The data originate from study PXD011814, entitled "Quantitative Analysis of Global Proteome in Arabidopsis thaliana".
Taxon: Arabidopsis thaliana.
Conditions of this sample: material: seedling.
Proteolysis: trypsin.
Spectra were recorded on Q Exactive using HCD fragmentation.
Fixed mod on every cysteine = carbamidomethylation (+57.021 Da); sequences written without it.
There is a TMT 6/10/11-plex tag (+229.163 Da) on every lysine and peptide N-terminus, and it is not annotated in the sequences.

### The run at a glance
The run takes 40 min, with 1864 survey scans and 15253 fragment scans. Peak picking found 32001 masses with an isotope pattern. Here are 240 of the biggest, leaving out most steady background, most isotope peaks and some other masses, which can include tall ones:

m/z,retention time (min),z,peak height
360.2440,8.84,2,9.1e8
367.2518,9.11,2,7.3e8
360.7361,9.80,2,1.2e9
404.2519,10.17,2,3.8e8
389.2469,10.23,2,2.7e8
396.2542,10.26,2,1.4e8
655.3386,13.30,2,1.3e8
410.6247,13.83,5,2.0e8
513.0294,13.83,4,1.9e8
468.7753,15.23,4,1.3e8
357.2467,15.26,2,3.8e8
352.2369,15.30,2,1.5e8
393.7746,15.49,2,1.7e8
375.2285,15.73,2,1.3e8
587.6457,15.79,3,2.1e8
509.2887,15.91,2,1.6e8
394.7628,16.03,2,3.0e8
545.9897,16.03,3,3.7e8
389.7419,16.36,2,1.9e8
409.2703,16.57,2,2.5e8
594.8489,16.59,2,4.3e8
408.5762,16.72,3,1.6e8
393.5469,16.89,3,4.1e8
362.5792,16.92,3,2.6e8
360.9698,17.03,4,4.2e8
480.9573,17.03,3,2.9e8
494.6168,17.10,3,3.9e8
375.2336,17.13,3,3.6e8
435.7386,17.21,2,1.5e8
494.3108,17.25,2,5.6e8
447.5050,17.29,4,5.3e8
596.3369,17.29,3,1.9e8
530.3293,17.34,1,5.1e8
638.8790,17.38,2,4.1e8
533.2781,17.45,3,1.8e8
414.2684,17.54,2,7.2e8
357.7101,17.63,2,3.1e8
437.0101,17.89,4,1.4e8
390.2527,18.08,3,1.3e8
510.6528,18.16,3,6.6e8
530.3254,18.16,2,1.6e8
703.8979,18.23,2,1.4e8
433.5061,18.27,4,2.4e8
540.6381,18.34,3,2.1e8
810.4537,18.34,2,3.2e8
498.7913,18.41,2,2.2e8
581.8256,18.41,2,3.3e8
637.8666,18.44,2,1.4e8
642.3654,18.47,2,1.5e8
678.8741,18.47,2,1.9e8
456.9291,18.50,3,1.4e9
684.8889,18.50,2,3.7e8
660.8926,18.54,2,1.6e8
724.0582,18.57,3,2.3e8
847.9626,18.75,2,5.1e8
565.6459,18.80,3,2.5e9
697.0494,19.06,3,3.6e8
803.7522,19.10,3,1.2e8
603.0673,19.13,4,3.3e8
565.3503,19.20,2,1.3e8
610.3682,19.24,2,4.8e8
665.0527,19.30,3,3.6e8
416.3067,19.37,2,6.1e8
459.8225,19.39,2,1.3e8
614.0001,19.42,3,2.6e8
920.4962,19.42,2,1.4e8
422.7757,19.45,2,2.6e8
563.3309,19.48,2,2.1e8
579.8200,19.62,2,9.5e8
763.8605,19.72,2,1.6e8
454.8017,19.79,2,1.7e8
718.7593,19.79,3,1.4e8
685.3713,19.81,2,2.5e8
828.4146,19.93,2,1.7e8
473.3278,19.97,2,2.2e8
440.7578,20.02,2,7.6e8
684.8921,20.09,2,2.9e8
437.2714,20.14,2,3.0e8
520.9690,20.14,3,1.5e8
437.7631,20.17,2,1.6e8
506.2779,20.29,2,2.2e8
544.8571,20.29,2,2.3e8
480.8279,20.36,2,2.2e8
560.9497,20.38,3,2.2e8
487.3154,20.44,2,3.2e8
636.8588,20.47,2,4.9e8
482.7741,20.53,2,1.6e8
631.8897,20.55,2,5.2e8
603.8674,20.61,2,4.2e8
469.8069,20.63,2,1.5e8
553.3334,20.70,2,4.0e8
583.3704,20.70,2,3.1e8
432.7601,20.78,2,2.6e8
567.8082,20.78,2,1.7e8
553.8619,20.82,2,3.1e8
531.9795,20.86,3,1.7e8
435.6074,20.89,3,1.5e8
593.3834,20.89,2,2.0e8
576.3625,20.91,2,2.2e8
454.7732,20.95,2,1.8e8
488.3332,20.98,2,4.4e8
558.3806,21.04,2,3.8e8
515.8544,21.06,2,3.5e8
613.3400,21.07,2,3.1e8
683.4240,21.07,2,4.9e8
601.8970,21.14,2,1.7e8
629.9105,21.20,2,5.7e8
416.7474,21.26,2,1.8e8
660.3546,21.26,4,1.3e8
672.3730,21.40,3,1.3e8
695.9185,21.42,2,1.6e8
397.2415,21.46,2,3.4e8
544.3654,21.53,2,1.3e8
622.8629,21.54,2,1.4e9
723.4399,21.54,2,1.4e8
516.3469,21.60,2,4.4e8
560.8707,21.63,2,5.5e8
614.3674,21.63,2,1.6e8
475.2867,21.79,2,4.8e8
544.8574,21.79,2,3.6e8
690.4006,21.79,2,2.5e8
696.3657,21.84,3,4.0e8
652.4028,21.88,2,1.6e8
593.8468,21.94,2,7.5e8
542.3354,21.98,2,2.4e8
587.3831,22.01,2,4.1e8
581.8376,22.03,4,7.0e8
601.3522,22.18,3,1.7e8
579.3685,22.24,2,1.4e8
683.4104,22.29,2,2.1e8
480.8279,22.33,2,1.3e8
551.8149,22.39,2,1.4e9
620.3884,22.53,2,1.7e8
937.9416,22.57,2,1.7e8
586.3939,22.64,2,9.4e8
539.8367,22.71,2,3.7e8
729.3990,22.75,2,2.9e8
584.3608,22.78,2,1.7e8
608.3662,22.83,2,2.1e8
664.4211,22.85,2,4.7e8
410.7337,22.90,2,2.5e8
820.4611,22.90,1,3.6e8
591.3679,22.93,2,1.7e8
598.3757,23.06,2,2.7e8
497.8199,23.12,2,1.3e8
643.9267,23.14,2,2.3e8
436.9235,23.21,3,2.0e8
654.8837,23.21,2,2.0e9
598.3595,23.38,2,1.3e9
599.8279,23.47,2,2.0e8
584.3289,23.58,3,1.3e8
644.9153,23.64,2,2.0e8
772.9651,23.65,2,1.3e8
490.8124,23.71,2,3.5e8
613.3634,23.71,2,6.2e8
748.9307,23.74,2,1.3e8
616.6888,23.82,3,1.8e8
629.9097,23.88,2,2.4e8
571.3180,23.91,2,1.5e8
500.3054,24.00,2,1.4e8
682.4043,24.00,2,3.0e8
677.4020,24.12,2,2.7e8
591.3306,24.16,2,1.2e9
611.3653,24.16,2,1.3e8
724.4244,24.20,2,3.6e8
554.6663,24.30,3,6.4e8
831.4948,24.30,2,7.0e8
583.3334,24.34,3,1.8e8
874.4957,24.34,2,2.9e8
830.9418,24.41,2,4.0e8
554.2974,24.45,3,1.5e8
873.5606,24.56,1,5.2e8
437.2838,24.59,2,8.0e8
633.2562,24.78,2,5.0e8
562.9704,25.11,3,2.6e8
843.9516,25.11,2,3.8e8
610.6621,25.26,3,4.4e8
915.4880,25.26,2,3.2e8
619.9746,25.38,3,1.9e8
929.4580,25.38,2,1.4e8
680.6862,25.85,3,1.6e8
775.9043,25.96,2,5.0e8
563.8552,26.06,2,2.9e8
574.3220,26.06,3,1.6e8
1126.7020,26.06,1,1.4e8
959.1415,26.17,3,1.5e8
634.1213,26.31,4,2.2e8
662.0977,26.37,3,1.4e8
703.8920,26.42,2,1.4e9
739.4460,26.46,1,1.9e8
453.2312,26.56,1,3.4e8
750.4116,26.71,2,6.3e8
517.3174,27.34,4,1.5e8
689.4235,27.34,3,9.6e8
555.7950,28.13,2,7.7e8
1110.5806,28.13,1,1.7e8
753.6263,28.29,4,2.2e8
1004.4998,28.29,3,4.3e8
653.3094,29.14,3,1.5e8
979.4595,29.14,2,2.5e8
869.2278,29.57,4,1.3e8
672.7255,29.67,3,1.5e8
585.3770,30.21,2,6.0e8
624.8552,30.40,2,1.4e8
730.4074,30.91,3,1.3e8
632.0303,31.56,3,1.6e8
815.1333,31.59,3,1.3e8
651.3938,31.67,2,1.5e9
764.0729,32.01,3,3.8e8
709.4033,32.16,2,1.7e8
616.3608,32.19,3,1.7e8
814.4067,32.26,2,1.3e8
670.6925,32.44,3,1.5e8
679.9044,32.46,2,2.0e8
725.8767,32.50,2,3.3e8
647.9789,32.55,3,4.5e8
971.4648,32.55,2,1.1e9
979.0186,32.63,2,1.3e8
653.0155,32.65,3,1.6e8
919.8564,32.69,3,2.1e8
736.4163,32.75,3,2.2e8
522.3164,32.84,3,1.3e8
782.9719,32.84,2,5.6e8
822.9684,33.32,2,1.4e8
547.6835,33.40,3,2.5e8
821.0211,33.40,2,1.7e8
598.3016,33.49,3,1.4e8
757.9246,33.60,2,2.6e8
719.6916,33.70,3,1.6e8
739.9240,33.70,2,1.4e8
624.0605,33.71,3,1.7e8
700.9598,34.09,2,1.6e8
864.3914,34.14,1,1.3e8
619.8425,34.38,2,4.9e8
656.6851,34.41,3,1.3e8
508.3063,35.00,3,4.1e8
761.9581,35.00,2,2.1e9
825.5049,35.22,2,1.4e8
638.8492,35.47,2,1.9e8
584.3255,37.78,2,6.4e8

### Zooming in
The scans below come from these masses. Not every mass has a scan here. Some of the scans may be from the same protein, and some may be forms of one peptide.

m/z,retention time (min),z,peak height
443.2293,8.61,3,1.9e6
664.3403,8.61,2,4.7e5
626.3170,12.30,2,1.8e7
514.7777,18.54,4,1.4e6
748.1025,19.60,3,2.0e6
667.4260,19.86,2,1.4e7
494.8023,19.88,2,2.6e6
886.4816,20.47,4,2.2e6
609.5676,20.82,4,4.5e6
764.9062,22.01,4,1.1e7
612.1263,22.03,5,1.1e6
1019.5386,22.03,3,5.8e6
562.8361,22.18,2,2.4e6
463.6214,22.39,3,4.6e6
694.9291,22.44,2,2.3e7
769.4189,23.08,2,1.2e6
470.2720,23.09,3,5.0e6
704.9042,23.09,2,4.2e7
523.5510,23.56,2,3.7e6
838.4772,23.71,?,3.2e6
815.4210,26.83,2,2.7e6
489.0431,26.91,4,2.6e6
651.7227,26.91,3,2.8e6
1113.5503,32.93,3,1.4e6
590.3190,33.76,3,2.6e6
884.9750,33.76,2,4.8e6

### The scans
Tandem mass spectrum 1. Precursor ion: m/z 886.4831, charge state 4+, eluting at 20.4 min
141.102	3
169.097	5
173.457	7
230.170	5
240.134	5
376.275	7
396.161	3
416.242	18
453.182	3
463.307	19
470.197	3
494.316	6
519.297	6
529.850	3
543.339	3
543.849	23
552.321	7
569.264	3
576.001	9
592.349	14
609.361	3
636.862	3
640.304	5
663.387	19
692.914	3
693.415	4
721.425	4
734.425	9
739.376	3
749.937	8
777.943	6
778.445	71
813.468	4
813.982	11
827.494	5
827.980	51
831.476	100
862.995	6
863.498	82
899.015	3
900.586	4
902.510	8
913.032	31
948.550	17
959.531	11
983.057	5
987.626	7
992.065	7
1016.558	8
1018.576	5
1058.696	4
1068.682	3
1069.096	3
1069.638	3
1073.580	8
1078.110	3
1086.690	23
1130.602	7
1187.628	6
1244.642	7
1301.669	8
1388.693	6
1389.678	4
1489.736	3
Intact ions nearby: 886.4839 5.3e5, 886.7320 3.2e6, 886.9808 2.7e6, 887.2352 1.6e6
Possible sequences:
1. EKLASVPSGGGGGVAVASATSGGGGGGGAPAAESK, probability 95%
Peak assignments:
internal AP-CO	141.102
internal AP	169.097
tag ion	230.170
internal APA	240.134
y1	376.275
y6++	416.242
y2	463.307
b5++	494.316
b6++	543.849
y3	592.349
y4	663.387
b10++	692.914
b10++ M+1	693.415
b11++	721.425
y5	734.425
b12++	749.937
b13++	778.445
y6-H2O	813.468
b14++	827.980
y6	831.476
b15++	863.498
b4	900.586
y7	902.510
b16++	913.032
b17++	948.550
y8	959.531
b18-H2O++	983.057
b5	987.626
b18++	992.065
y9	1016.558
b19-H2O++	1018.576
a6	1058.696
b6-H2O	1068.682
b20-H2O++	1069.096
y10	1073.580
b20++	1078.110
b6	1086.690
y11	1130.602
y12	1187.628
y13	1244.642
y14	1301.669
y15	1388.693
y16	1489.736

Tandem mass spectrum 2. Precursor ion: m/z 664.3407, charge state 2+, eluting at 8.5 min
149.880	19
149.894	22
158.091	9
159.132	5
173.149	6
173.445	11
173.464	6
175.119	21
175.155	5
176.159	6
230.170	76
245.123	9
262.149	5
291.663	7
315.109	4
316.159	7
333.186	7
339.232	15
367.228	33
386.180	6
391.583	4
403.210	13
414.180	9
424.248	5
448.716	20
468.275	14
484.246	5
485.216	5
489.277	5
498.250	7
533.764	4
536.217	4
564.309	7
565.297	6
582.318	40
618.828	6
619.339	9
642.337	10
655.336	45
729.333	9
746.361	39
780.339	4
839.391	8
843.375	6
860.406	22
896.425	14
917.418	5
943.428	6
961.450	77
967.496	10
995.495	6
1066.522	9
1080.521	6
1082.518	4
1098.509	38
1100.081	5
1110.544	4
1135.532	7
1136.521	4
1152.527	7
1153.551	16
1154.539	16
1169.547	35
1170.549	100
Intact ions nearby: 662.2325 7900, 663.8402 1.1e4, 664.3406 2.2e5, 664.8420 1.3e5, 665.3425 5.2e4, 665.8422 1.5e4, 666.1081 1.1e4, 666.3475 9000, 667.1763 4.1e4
Possible sequences:
1. HTNPCGVASR, probability 99%
Peak assignments:
y1-NH3	158.091
y1	175.119
tag ion	230.170
y2-NH3	245.123
y2	262.149
internal PCG	315.109
y3-NH3	316.159
y3	333.186
a1	339.232
b1	367.228
internal PCGV	414.180
b6++	448.716
b2	468.275
internal PCGVA	485.216
y5	489.277
b7++	498.250
b8++	533.764
b3-H2O	564.309
b3-NH3	565.297
b3	582.318
prec-H2O++	655.336
y7-NH3	729.333
y7	746.361
b5	839.391
y8-NH3	843.375
y8	860.406
b6	896.425
y9-H2O	943.428
y9	961.450
a7	967.496
b7	995.495
b8	1066.522
b9-H2O	1135.532
b9-NH3	1136.521
b9	1153.551

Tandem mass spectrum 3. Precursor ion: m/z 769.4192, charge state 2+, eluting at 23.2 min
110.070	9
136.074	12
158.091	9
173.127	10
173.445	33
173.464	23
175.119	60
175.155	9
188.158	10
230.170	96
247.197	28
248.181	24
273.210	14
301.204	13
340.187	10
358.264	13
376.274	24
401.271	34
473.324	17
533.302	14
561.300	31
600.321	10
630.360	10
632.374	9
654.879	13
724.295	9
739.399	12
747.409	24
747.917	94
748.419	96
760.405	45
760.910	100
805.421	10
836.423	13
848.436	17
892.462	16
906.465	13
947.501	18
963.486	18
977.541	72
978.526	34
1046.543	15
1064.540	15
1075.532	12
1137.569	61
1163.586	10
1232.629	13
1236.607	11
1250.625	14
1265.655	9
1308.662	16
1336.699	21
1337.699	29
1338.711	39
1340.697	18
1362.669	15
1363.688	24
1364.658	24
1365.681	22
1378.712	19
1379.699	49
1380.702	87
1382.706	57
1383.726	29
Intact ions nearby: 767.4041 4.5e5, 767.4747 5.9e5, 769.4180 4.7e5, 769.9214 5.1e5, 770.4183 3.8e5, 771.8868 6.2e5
Possible sequences:
1. ANGQFTVVANMR as its M+1 isotope, probability 50%
Peak assignments:
y1-NH3	158.091
y1	175.119
tag ion	230.170
a1	273.210
b1	301.204
b4	600.321
b5	747.409
b5 M+1	748.419
prec-NH3++	760.405
prec-NH3++ M+1	760.910
b6	848.436
b7	947.501
y11	1236.607
b11	1362.669

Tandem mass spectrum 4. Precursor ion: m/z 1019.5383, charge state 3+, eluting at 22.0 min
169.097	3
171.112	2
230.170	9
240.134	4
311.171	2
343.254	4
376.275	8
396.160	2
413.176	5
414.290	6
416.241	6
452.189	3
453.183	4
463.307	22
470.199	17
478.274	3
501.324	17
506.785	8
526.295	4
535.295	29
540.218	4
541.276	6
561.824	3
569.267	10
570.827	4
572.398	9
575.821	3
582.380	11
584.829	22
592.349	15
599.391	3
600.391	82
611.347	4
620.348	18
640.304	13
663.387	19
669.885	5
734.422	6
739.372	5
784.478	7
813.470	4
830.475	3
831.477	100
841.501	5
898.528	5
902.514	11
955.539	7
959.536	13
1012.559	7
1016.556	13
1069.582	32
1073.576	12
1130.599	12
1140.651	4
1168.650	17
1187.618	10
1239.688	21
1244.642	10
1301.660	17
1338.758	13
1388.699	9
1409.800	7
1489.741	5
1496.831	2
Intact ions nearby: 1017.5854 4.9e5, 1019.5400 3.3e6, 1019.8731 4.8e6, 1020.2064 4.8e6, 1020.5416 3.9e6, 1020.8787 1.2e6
Against scan 1, this peptide measures about 486.31 Da lighter. Recurring here: scan 1's y9, y10, y11, y12, y13, y14, y15 and y16. Moved by the same mass: scan 1's b5 to 501.324 (b3 here), b6 to 600.391 (b4 here).
Possible sequences:
1. LASVPSGGGGGVAVASATSGGGGGGGAPAAESK, probability 99%
Peak assignments:
internal AP	169.097
internal VA	171.112
tag ion	230.170
internal APA	240.134
internal APAA	311.171
b1	343.254
y1	376.275
internal PSGGGG	413.176
b2	414.290
y6++	416.241
y2	463.307
b3	501.324
a4	572.398
b4-H2O	582.380
y3	592.349
b4	600.391
y4	663.387
y5	734.422
b6	784.478
y6-H2O	813.470
y6	831.477
b7	841.501
y7	902.514
b9	955.539
y8	959.536
b10	1012.559
y9	1016.556
b11	1069.582
y10	1073.576
y11	1130.599
a12	1140.651
b12	1168.650
y12	1187.618
b13	1239.688
y13	1244.642
y14	1301.660
b14	1338.758
y15	1388.699
b15	1409.800
y16	1489.741
b16	1496.831

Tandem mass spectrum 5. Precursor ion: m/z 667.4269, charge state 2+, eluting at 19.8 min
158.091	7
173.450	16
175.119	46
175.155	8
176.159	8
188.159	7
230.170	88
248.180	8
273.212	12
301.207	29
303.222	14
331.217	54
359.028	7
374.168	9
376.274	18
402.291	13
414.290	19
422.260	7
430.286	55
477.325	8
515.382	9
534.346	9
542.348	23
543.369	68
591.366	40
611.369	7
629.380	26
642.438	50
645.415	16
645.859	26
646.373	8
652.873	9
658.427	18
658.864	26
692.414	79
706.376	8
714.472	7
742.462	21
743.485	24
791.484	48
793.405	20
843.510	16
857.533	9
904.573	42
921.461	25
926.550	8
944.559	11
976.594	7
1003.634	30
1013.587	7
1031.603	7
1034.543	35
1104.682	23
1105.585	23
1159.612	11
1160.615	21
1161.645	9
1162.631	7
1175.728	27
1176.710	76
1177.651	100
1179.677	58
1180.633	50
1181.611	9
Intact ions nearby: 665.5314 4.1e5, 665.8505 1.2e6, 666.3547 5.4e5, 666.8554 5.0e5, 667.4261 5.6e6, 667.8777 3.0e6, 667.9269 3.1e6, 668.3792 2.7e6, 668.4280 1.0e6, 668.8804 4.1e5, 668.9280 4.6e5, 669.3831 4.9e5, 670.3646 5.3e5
Possible sequences:
1. TVLVTGGTK, probability 99%
Peak assignments:
tag ion	230.170
a1	303.222
b1	331.217
y1	376.274
a2	402.291
b2	430.286
y2	477.325
y3	534.346
b3	543.369
y4	591.366
b4	642.438
y5	692.414
b5	743.485
y6	791.484
b7	857.533
y7	904.573
y8	1003.634
Probably mixed in: ALQSLTTSER, 2+, precursor 667.88. Ions: y1 175.119, b2 414.290, b3 542.348, b4 629.380, y6 706.376, b5 742.462, y7 793.405, b6 843.510, y8 921.461, b7 944.559, y9 1034.543

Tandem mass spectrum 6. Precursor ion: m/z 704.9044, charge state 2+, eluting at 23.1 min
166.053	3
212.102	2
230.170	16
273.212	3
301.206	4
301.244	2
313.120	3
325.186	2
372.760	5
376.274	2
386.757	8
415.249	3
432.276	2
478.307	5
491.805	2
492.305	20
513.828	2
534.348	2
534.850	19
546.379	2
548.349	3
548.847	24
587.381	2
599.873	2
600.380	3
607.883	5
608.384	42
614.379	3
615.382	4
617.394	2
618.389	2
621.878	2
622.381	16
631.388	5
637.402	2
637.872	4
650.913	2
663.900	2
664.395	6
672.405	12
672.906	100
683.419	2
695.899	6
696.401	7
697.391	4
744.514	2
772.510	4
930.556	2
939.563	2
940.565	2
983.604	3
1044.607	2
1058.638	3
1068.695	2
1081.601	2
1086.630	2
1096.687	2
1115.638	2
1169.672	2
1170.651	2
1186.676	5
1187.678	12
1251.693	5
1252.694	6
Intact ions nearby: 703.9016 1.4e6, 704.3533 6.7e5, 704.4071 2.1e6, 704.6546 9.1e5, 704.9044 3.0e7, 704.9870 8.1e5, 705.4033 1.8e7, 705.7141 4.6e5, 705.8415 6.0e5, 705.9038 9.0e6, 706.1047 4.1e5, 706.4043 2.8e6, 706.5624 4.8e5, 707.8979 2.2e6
Possible sequences:
1. ANKPNLFM[+15.9949], probability 99%
Peak assignments:
y1	166.053
tag ion	230.170
a1	273.212
b1	301.206
y2	313.120
internal PNL	325.186
b2	415.249
b5++	492.305
b6++	548.847
b7++	622.381
prec-CH4SO++	672.906
prec-H2O++	695.899
prec-H2O++ M+1	696.401
a3	744.514
b3	772.510
y6-CH4SO	930.556
b5	983.604
y7-CH4SO	1044.607
a6	1068.695
b6	1096.687

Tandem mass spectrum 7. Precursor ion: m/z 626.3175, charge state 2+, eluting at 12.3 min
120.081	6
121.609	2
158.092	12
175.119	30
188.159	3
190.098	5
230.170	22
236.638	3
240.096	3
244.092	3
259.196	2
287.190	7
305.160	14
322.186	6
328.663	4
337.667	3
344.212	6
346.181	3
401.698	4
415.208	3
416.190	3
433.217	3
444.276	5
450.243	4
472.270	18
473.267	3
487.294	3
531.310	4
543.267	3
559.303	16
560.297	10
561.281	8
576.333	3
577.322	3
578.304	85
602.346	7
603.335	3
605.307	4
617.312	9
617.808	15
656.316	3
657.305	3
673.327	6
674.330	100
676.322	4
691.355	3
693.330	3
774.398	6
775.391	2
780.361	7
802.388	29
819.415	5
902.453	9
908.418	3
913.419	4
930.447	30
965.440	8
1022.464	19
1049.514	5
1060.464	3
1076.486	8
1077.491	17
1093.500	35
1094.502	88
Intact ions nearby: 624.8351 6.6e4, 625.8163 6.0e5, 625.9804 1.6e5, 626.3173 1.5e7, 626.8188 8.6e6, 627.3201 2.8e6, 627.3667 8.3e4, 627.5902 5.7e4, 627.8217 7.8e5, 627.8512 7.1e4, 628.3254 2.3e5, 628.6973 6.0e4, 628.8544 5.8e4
Possible sequences:
1. GGQSDQQFR, probability 99%
Peak assignments:
immonium F	120.081
y1-NH3	158.092
y1	175.119
tag ion	230.170
internal DQ	244.092
a1	259.196
b1	287.190
y2-NH3	305.160
y2	322.186
b2	344.212
y3-NH3	433.217
a3	444.276
y3	450.243
b3	472.270
a4	531.310
b4	559.303
y4-NH3	561.281
y4	578.304
prec-H2O++	617.312
prec-NH3++	617.808
b5-H2O	656.316
b5-NH3	657.305
b5	674.330
y5	693.330
y6	780.361
b6	802.388
a7	902.453
y7	908.418
b7-NH3	913.419
b7	930.447
y8	965.440

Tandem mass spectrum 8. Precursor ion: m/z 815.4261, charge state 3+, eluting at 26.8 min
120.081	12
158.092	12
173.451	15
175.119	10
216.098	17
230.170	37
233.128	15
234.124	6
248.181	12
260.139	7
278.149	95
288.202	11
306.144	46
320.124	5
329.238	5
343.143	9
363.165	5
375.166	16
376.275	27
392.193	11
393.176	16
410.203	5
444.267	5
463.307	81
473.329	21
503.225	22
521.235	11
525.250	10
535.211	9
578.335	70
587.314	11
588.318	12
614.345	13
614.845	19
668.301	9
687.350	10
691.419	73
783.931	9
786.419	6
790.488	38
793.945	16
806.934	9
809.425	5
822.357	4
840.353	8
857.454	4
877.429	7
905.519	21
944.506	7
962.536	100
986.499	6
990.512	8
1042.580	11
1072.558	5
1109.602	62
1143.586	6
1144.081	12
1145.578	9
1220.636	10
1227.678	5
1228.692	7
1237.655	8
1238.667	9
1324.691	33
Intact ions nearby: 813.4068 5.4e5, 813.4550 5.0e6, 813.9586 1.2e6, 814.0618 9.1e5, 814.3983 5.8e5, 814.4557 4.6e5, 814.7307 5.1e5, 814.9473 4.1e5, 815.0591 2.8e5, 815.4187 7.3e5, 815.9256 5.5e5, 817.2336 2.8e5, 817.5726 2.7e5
Possible sequences:
1. VDENVAETEPPKWWER as its M+1 isotope, probability 80%
Peak assignments:
y1-NH3	158.092
y1	175.119
tag ion	230.170
b1	329.238
b2	444.267
y7++	614.345
y7++ M+1	614.845
b4	687.350
b5	786.419
prec-NH3+++	809.425
b6	857.454
b7	986.499
y7	1227.678
y7 M+1	1228.692

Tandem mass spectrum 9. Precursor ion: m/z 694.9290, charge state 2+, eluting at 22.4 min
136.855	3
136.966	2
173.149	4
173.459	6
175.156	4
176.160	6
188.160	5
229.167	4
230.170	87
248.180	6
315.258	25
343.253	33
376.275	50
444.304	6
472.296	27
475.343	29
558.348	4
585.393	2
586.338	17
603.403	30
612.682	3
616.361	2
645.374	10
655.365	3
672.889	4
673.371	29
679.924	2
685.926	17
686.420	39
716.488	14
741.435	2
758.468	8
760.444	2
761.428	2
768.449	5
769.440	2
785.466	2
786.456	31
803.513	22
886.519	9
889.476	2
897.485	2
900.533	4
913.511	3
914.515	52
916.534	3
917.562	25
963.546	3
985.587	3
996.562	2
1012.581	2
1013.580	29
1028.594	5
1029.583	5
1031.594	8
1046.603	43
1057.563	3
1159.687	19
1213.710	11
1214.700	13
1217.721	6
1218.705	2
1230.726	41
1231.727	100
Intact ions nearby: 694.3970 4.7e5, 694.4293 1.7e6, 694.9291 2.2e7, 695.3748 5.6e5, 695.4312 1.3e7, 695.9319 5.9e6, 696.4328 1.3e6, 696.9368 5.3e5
Possible sequences:
1. IENSLQVK, probability 99%
Peak assignments:
tag ion	230.170
a1	315.258
b1	343.253
y1	376.275
a2	444.304
b2	472.296
y2	475.343
a3	558.348
y3-H2O	585.393
b3	586.338
y3	603.403
a4	645.374
b4-H2O	655.365
b4	673.371
prec-H2O++	685.926
prec-NH3++	686.420
y4	716.488
b5-H2O	768.449
b5	786.456
y5	803.513
a6	886.519
b6-NH3	897.485
y6-NH3	900.533
b6	914.515
y6	917.562
a7	985.587
b7-NH3	996.562
b7	1013.580
y7-H2O	1028.594
y7-NH3	1029.583
y7	1046.603

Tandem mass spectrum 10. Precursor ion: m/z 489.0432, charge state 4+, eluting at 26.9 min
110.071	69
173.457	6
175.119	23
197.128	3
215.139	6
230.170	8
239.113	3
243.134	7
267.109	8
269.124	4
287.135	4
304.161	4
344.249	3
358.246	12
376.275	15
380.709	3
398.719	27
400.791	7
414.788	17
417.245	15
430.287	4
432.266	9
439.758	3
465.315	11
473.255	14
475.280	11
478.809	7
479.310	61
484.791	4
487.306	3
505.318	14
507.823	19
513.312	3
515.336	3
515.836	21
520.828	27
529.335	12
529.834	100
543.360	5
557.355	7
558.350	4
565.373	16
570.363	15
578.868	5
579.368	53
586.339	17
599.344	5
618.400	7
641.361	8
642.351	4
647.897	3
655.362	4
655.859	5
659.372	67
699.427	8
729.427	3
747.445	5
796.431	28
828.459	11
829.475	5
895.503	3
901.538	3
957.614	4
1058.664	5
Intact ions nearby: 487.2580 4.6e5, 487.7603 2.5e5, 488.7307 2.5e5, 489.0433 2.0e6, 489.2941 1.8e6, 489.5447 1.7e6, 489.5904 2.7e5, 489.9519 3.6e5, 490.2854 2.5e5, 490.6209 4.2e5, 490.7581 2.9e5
Possible sequences:
1. KGALETVHEILER, probability 99%
Peak assignments:
immonium H	110.071
y1	175.119
internal LE-CO	215.139
tag ion	230.170
internal HE-CO	239.113
internal LE	243.134
internal HE	267.109
y2-NH3	287.135
y2	304.161
b3++	358.246
y6++	398.719
b4++	414.788
y3	417.245
b8+++	432.266
b9+++	475.280
b5++	479.310
prec-NH3++++	484.791
b6-H2O++	520.828
b6++	529.834
b7-H2O++	570.363
b7++	579.368
y5-H2O	641.361
y5-NH3	642.351
b8++	647.897
y11++	655.362
y11++ M+1	655.859
y5	659.372
y6	796.431
y7	895.503
b5	957.614
b6	1058.664

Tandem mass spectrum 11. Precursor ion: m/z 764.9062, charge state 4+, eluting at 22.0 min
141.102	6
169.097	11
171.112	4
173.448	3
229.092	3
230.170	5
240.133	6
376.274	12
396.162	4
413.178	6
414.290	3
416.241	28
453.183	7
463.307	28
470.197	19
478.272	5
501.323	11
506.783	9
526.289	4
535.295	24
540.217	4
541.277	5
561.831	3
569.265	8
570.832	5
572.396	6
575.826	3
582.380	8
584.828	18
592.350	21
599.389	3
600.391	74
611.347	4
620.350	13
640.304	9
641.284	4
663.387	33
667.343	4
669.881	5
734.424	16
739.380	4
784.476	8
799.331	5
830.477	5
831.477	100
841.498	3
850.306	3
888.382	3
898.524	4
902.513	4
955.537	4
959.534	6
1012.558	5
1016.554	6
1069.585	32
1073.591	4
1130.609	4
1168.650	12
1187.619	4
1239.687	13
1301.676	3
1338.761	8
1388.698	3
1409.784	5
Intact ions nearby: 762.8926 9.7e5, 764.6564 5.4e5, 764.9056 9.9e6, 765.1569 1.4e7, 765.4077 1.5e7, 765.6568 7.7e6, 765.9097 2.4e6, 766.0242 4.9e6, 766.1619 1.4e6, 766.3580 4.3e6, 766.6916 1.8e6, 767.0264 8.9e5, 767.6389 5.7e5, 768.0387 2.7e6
Same neutral mass as scan 4, at another charge and at about the same time. Recurring here: scan 4's y5, y6, y6++, y7, y8, y9, y12 and y15.
Possible sequences:
1. LASVPSGGGGGVAVASATSGGGGGGGAPAAESK, probability 99%
Peak assignments:
internal AP-CO	141.102
internal AP	169.097
internal VA	171.112
internal GGGG	229.092
tag ion	230.170
internal APA	240.133
y1	376.274
internal PSGGGG	413.178
b2	414.290
y6++	416.241
y2	463.307
b3	501.323
a4	572.396
b4-H2O	582.380
y3	592.350
b4	600.391
y4	663.387
y5	734.424
b6	784.476
y6	831.477
b7	841.498
b8	898.524
y7	902.513
b9	955.537
y8	959.534
b10	1012.558
y9	1016.554
b11	1069.585
b12	1168.650
y12	1187.619
b13	1239.687
b14	1338.761
y15	1388.698
b15	1409.784

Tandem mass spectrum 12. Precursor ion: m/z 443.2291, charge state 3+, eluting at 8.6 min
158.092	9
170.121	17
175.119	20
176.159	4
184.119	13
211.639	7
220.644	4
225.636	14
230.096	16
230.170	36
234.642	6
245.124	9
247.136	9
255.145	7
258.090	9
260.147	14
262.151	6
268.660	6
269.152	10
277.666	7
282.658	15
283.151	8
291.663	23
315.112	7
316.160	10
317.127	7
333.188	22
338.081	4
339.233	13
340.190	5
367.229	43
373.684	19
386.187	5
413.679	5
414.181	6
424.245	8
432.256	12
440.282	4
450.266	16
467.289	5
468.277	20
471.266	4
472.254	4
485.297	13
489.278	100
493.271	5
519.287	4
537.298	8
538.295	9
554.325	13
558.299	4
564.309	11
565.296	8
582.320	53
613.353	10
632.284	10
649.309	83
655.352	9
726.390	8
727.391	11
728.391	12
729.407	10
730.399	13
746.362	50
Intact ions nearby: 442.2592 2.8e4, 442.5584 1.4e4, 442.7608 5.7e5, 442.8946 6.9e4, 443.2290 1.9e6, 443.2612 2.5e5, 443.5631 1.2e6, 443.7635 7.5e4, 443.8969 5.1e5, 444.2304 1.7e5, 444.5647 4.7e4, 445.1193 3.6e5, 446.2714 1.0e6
The same neutral mass as scan 2, in a different charge state and at about the same time. Shared peaks include that scan's b1, b2, b3, y1, y2, y3, y5 and y7.
Possible sequences:
1. HTNPCGVASR, probability 99%
Peak assignments:
y1-NH3	158.092
y1	175.119
b1++	184.119
b2-H2O++	225.636
internal PC-CO	230.096
tag ion	230.170
b2++	234.642
y2-NH3	245.124
internal PC	258.090
y2	262.151
b3-H2O++	282.658
b3-NH3++	283.151
b3++	291.663
internal PCG	315.112
y3-NH3	316.160
internal CGV	317.127
y3	333.188
a1	339.233
b4++	340.190
b1	367.229
y7++	373.684
internal PCGV	414.181
y4	432.256
a2	440.282
b2-H2O	450.266
b2	468.277
y5-H2O	471.266
y5-NH3	472.254
y5	489.278
a3	554.325
b3-H2O	564.309
b3-NH3	565.296
b3	582.320
y6-NH3	632.284
y6	649.309
y7	746.362

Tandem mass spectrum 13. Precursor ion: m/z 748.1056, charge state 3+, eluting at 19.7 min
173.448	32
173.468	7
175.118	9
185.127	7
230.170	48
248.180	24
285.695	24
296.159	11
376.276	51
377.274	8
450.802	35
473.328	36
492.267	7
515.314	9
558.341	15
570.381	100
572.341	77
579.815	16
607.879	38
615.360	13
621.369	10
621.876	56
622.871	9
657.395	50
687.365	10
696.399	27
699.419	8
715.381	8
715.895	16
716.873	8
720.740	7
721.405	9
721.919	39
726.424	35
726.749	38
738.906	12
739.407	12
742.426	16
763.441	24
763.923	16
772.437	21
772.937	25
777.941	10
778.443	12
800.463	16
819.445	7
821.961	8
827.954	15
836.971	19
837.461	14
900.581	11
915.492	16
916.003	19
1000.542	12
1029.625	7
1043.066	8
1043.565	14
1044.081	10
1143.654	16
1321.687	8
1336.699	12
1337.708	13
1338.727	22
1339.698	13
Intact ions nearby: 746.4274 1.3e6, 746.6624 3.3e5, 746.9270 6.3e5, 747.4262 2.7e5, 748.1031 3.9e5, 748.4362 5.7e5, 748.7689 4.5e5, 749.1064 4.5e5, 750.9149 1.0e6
Possible sequences:
1. VKVDENVAETEPPK, probability 90%
Peak assignments:
tag ion	230.170
y3++	285.695
y1	376.276
b4++	450.802
y2	473.328
y7-NH3++	492.267
b5++	515.314
y3	570.381
b6++	572.341
b7++	621.876
b8++	657.395
y4	699.419
b9++	721.919
prec-NH3+++	742.426
b10-H2O++	763.441
b10-NH3++	763.923
b10++	772.437
b10++ M+1	772.937
y5	800.463
b11-H2O++	827.954
b11++	836.971
b4	900.581
y7	1000.542
b5	1029.625

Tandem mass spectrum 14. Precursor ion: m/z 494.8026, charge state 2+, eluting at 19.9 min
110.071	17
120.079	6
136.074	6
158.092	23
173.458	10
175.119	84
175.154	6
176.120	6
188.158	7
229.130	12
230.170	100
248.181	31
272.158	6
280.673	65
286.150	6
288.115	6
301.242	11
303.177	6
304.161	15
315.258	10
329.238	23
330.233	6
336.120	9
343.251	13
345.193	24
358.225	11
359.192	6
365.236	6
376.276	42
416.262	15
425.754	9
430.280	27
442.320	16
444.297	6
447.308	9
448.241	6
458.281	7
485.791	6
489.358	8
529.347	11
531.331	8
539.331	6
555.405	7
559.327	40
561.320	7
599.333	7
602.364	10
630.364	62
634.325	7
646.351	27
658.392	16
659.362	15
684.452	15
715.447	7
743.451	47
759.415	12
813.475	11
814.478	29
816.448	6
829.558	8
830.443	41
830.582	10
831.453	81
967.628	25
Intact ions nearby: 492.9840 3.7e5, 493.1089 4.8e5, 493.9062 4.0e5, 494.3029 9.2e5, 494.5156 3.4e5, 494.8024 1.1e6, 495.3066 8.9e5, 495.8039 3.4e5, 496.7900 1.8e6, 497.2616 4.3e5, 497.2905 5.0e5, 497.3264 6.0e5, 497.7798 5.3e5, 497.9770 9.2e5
Possible sequences:
1. LESAIAR, probability 55%
Peak assignments:
y1-NH3	158.092
y1	175.119
y1 M+1	176.120
y2-NH3	229.130
tag ion	230.170
internal SAI	272.158
a1	315.258
b1	343.251
y4	430.280
a2	444.297
prec-H2O++	485.791
a3	531.331
b3	559.327
b4	630.364
y6	646.351
b5	743.451
b6	814.478

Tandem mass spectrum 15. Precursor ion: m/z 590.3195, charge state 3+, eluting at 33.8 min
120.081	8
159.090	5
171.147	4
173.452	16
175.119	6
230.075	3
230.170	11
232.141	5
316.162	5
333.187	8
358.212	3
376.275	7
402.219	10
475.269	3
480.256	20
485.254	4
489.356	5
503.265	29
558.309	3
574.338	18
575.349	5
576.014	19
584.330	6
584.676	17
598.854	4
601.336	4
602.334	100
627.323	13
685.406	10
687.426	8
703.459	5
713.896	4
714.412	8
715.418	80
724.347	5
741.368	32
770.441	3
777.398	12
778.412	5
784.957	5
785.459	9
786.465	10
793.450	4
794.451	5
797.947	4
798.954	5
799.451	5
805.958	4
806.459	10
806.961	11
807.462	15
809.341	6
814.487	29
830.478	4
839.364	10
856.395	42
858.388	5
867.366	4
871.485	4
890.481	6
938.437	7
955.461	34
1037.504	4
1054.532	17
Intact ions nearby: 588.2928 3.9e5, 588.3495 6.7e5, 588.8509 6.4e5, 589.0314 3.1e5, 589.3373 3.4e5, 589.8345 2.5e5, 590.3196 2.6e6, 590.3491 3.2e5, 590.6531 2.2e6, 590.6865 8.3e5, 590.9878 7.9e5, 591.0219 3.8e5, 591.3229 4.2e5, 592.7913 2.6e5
Possible sequences:
1. GDTVIVVDNFFTGR, probability 99%
Peak assignments:
immonium F	120.081
y1	175.119
internal DN	230.075
tag ion	230.170
y2	232.141
y3-NH3	316.162
y3	333.187
b2	402.219
a3	475.269
y4	480.256
b3-H2O	485.254
b3	503.265
a4	574.338
b4-H2O	584.330
b4	602.334
y5	627.323
a5	687.426
b5	715.418
y6-NH3	724.347
y6	741.368
b6	814.487
y7-NH3	839.364
y7	856.395
y8-NH3	938.437
y8	955.461
y9-NH3	1037.504
y9	1054.532

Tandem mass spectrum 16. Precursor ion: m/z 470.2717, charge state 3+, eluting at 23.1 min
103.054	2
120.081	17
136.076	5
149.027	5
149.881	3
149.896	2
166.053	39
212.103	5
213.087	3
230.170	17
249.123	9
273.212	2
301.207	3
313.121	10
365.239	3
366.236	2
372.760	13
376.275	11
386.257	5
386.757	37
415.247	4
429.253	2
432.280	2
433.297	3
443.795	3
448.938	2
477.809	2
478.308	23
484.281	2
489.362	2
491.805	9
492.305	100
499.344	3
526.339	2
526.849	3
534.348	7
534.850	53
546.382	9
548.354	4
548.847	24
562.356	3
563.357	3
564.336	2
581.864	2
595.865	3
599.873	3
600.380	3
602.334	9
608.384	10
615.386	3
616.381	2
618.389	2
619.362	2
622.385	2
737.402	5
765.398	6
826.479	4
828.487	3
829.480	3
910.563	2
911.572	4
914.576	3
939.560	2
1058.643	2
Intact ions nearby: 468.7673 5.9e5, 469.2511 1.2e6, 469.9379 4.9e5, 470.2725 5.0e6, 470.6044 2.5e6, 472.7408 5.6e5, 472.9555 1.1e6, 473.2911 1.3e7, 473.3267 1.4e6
Same neutral mass as scan 6, at another charge and at about the same time. Shared peaks include scan 6's b1, b2, b5++, b6++, b7++, y1 and y2.
Possible sequences:
1. ANKPNLFM[+15.9949], probability 99%
Peak assignments:
immonium F	120.081
y1	166.053
internal PN	212.103
tag ion	230.170
y2-CH4SO	249.123
a1	273.212
b1	301.207
y2	313.121
b3++	386.757
b2	415.247
prec-CH4SO+++	448.938
b5++	492.305
b6++	548.847
b7++	622.385

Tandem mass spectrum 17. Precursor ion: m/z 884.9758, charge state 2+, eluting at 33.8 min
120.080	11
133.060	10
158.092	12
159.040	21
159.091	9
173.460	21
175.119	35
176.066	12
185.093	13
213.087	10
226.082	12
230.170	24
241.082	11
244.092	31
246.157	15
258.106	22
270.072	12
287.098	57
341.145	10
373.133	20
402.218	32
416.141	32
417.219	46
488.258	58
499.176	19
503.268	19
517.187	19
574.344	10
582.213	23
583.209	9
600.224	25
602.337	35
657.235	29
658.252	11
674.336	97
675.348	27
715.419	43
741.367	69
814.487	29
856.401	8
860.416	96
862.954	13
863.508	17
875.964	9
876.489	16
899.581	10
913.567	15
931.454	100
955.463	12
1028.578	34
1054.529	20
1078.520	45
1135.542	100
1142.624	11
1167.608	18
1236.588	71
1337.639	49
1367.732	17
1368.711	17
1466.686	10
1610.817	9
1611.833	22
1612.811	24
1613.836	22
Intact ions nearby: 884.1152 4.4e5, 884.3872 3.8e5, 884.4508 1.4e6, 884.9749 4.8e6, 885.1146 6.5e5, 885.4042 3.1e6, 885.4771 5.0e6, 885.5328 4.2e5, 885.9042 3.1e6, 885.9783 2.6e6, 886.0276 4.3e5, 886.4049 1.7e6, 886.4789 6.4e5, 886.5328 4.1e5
The same neutral mass as scan 15, at another charge and at about the same time. Recurring here: scan 15's b4, b5, b6, y1, y6, y7, y8 and y9.
Possible sequences:
1. GDTVIVVDNFFTGR, probability 99%
Peak assignments:
immonium F	120.080
y1-NH3	158.092
y1	175.119
tag ion	230.170
b2	402.218
b3	503.268
b4	602.337
b5	715.419
y6	741.367
b6	814.487
y7	856.401
prec-H2O++	875.964
y8	955.463
b8	1028.578
y9	1054.529
b9	1142.624
y10	1167.608
y12	1367.732

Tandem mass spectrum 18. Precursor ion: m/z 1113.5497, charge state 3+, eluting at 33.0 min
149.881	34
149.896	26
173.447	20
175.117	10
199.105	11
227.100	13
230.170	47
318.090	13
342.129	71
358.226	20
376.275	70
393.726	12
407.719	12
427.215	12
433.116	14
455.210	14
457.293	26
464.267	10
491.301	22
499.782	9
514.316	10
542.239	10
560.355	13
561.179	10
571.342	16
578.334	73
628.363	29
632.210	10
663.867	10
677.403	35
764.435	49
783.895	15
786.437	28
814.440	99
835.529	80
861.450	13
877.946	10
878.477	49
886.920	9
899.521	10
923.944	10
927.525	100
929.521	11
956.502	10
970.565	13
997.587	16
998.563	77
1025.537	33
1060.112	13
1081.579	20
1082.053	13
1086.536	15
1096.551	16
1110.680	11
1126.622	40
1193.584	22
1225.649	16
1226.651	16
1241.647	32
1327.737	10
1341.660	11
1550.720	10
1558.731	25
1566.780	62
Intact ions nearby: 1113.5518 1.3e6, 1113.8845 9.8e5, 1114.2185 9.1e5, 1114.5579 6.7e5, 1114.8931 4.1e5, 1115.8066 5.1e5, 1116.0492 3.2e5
Possible sequences:
1. QVGGGWLAQDSDDLTPEDISFNSVSDK, probability 99%
Peak assignments:
internal TP	199.105
internal PE	227.100
tag ion	230.170
internal DSD	318.090
internal PED	342.129
b1	358.226
y1	376.275
internal DLTP	427.215
internal DSDD	433.116
internal PEDI	455.210
b2	457.293
y2	491.301
b3	514.316
b4	571.342
y3	578.334
b5	628.363
y4	677.403
y5	764.435
y12++	783.895
b6	814.440
y6-NH3	861.450
y6	878.477
b7	927.525
a8	970.565
b8	998.563
y7	1025.537
b9	1126.622
y9	1225.649
y9 M+1	1226.651
b10	1241.647
b13	1558.731
y12	1566.780

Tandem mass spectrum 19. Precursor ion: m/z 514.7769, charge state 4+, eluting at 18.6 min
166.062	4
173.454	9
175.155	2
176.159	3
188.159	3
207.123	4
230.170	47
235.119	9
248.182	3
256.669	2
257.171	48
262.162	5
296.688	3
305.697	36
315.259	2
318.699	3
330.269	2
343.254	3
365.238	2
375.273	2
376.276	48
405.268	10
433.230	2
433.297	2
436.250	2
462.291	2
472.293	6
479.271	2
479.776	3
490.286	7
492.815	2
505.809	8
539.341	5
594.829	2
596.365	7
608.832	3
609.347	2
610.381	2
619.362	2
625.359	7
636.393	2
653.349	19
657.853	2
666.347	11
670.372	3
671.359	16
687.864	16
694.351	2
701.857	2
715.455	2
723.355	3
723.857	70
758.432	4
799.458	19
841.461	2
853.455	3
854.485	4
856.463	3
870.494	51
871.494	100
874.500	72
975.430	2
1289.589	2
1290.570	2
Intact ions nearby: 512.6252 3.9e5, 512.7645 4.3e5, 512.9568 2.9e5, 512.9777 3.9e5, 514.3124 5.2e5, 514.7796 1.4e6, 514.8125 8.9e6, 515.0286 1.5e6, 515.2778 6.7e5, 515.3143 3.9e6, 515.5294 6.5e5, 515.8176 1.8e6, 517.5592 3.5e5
Possible sequences:
1. IEFRPNTEDDPHK, probability 99%
Peak assignments:
tag ion	230.170
y2++	257.171
y3++	305.697
a1	315.259
b1	343.254
y1	376.276
b2	472.293
b8++	608.832
y3	610.381
b3	619.362
b9++	666.347
b10++	723.857
b4-NH3	758.432

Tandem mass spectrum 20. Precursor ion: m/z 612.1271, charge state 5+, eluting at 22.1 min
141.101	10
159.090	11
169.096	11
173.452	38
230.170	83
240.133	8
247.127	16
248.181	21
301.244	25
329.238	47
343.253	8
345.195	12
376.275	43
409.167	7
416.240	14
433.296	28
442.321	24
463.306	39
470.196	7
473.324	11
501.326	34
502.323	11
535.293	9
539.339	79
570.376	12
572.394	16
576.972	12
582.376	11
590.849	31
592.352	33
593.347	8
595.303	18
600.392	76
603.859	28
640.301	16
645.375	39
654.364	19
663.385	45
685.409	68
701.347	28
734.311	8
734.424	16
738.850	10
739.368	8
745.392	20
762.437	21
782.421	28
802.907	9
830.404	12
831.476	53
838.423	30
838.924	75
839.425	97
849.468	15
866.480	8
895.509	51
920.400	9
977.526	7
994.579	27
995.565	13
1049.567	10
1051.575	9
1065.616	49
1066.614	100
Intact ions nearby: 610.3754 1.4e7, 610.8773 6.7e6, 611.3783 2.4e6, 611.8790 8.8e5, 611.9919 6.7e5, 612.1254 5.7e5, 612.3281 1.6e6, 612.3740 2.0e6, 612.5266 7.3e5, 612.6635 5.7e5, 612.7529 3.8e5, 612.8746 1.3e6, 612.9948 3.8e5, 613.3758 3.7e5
The same neutral mass as scan 11, in a different charge state and at about the same time. Recurring here: scan 11's b4, y1, y2, y3, y4, y5, y6 and y6++.
Possible sequences:
1. LASVPSGGGGGVAVASATSGGGGGGGAPAAESK, probability 90%
Peak assignments:
tag ion	230.170
internal APA	240.133
b1	343.253
y1	376.275
y6++	416.240
y2	463.306
a3	473.324
b3	501.326
a4	572.394
b4-H2O	582.376
y3	592.352
b4	600.392
y4-H2O	645.375
y4	663.385
y5	734.424
y6	831.476
b11-H2O	1051.575

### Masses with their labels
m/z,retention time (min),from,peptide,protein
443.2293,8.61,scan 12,HTNPCGVASR,hypothetical protein (A0A7G2EHA6)
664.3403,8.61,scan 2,HTNPCGVASR,hypothetical protein (A0A7G2EHA6)
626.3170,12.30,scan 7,GGQSDQQFR,hypothetical protein (A0A7G2EHA6)
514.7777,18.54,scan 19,IEFRPNTEDDPHK,UXS2 (or a close relative)
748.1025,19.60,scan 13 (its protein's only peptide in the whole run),VKVDENVAETEPPK,At4g29670 (rests on one peptide)
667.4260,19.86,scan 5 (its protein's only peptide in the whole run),TVLVTGGTK,At1g07440 (rests on one peptide)
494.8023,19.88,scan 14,LESAIAR (uncertain),-
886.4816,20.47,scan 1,EKLASVPSGGGGGVAVASATSGGGGGGGAPAAESK,RPP2A
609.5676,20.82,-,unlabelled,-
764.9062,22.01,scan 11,LASVPSGGGGGVAVASATSGGGGGGGAPAAESK,RPP2A
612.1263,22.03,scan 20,LASVPSGGGGGVAVASATSGGGGGGGAPAAESK,RPP2A
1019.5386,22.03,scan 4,LASVPSGGGGGVAVASATSGGGGGGGAPAAESK,RPP2A
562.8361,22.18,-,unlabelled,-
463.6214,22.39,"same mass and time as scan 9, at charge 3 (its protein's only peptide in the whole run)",IENSLQVK,At1g43560 (rests on one peptide)
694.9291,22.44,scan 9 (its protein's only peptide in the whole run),IENSLQVK,At1g43560 (rests on one peptide)
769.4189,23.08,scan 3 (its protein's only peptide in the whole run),ANGQFTVVANMR as its M+1 isotope (uncertain),"HISN1B, if the peptide is right (rests on one peptide)"
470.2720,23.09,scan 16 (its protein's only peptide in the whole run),ANKPNLFM[+15.9949],RPL18AB (or a close relative) (rests on one peptide)
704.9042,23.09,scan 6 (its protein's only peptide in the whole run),ANKPNLFM[+15.9949],RPL18AB (or a close relative) (rests on one peptide)
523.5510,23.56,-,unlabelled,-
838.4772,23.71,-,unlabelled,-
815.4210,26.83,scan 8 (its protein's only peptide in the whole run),VDENVAETEPPKWWER as its M+1 isotope (uncertain),"At4g29670, if the peptide is right (rests on one peptide)"
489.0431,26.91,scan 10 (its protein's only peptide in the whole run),KGALETVHEILER,HISN1B (rests on one peptide)
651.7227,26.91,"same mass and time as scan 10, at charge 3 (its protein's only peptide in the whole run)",KGALETVHEILER,HISN1B (rests on one peptide)
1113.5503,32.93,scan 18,QVGGGWLAQDSDDLTPEDISFNSVSDK,hypothetical protein (A0A7G2EHA6)
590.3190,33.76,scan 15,GDTVIVVDNFFTGR,UXS2
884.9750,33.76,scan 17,GDTVIVVDNFFTGR,UXS2

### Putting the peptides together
- Scans 1, 4, 11 and 20: 2 peptides of Large ribosomal subunit protein P2z (RPP2A, P51407). These scans cover residues 60-94 of its 115 residues.
- Scans 2, 7, 12 and 18: 3 peptides of hypothetical protein (AT9943_LOCUS8524, A0A7G2EHA6). These scans cover residues 229-237, 348-357 and 449-475 of its 1212 residues.
- Scans 15, 17 and 19: 2 peptides of UDP-glucuronic acid decarboxylase 2 (UXS2, Q9LZI2). These scans cover residues 142-155 and 378-390 of its 445 residues. 1 of the peptides could also come from a close relative.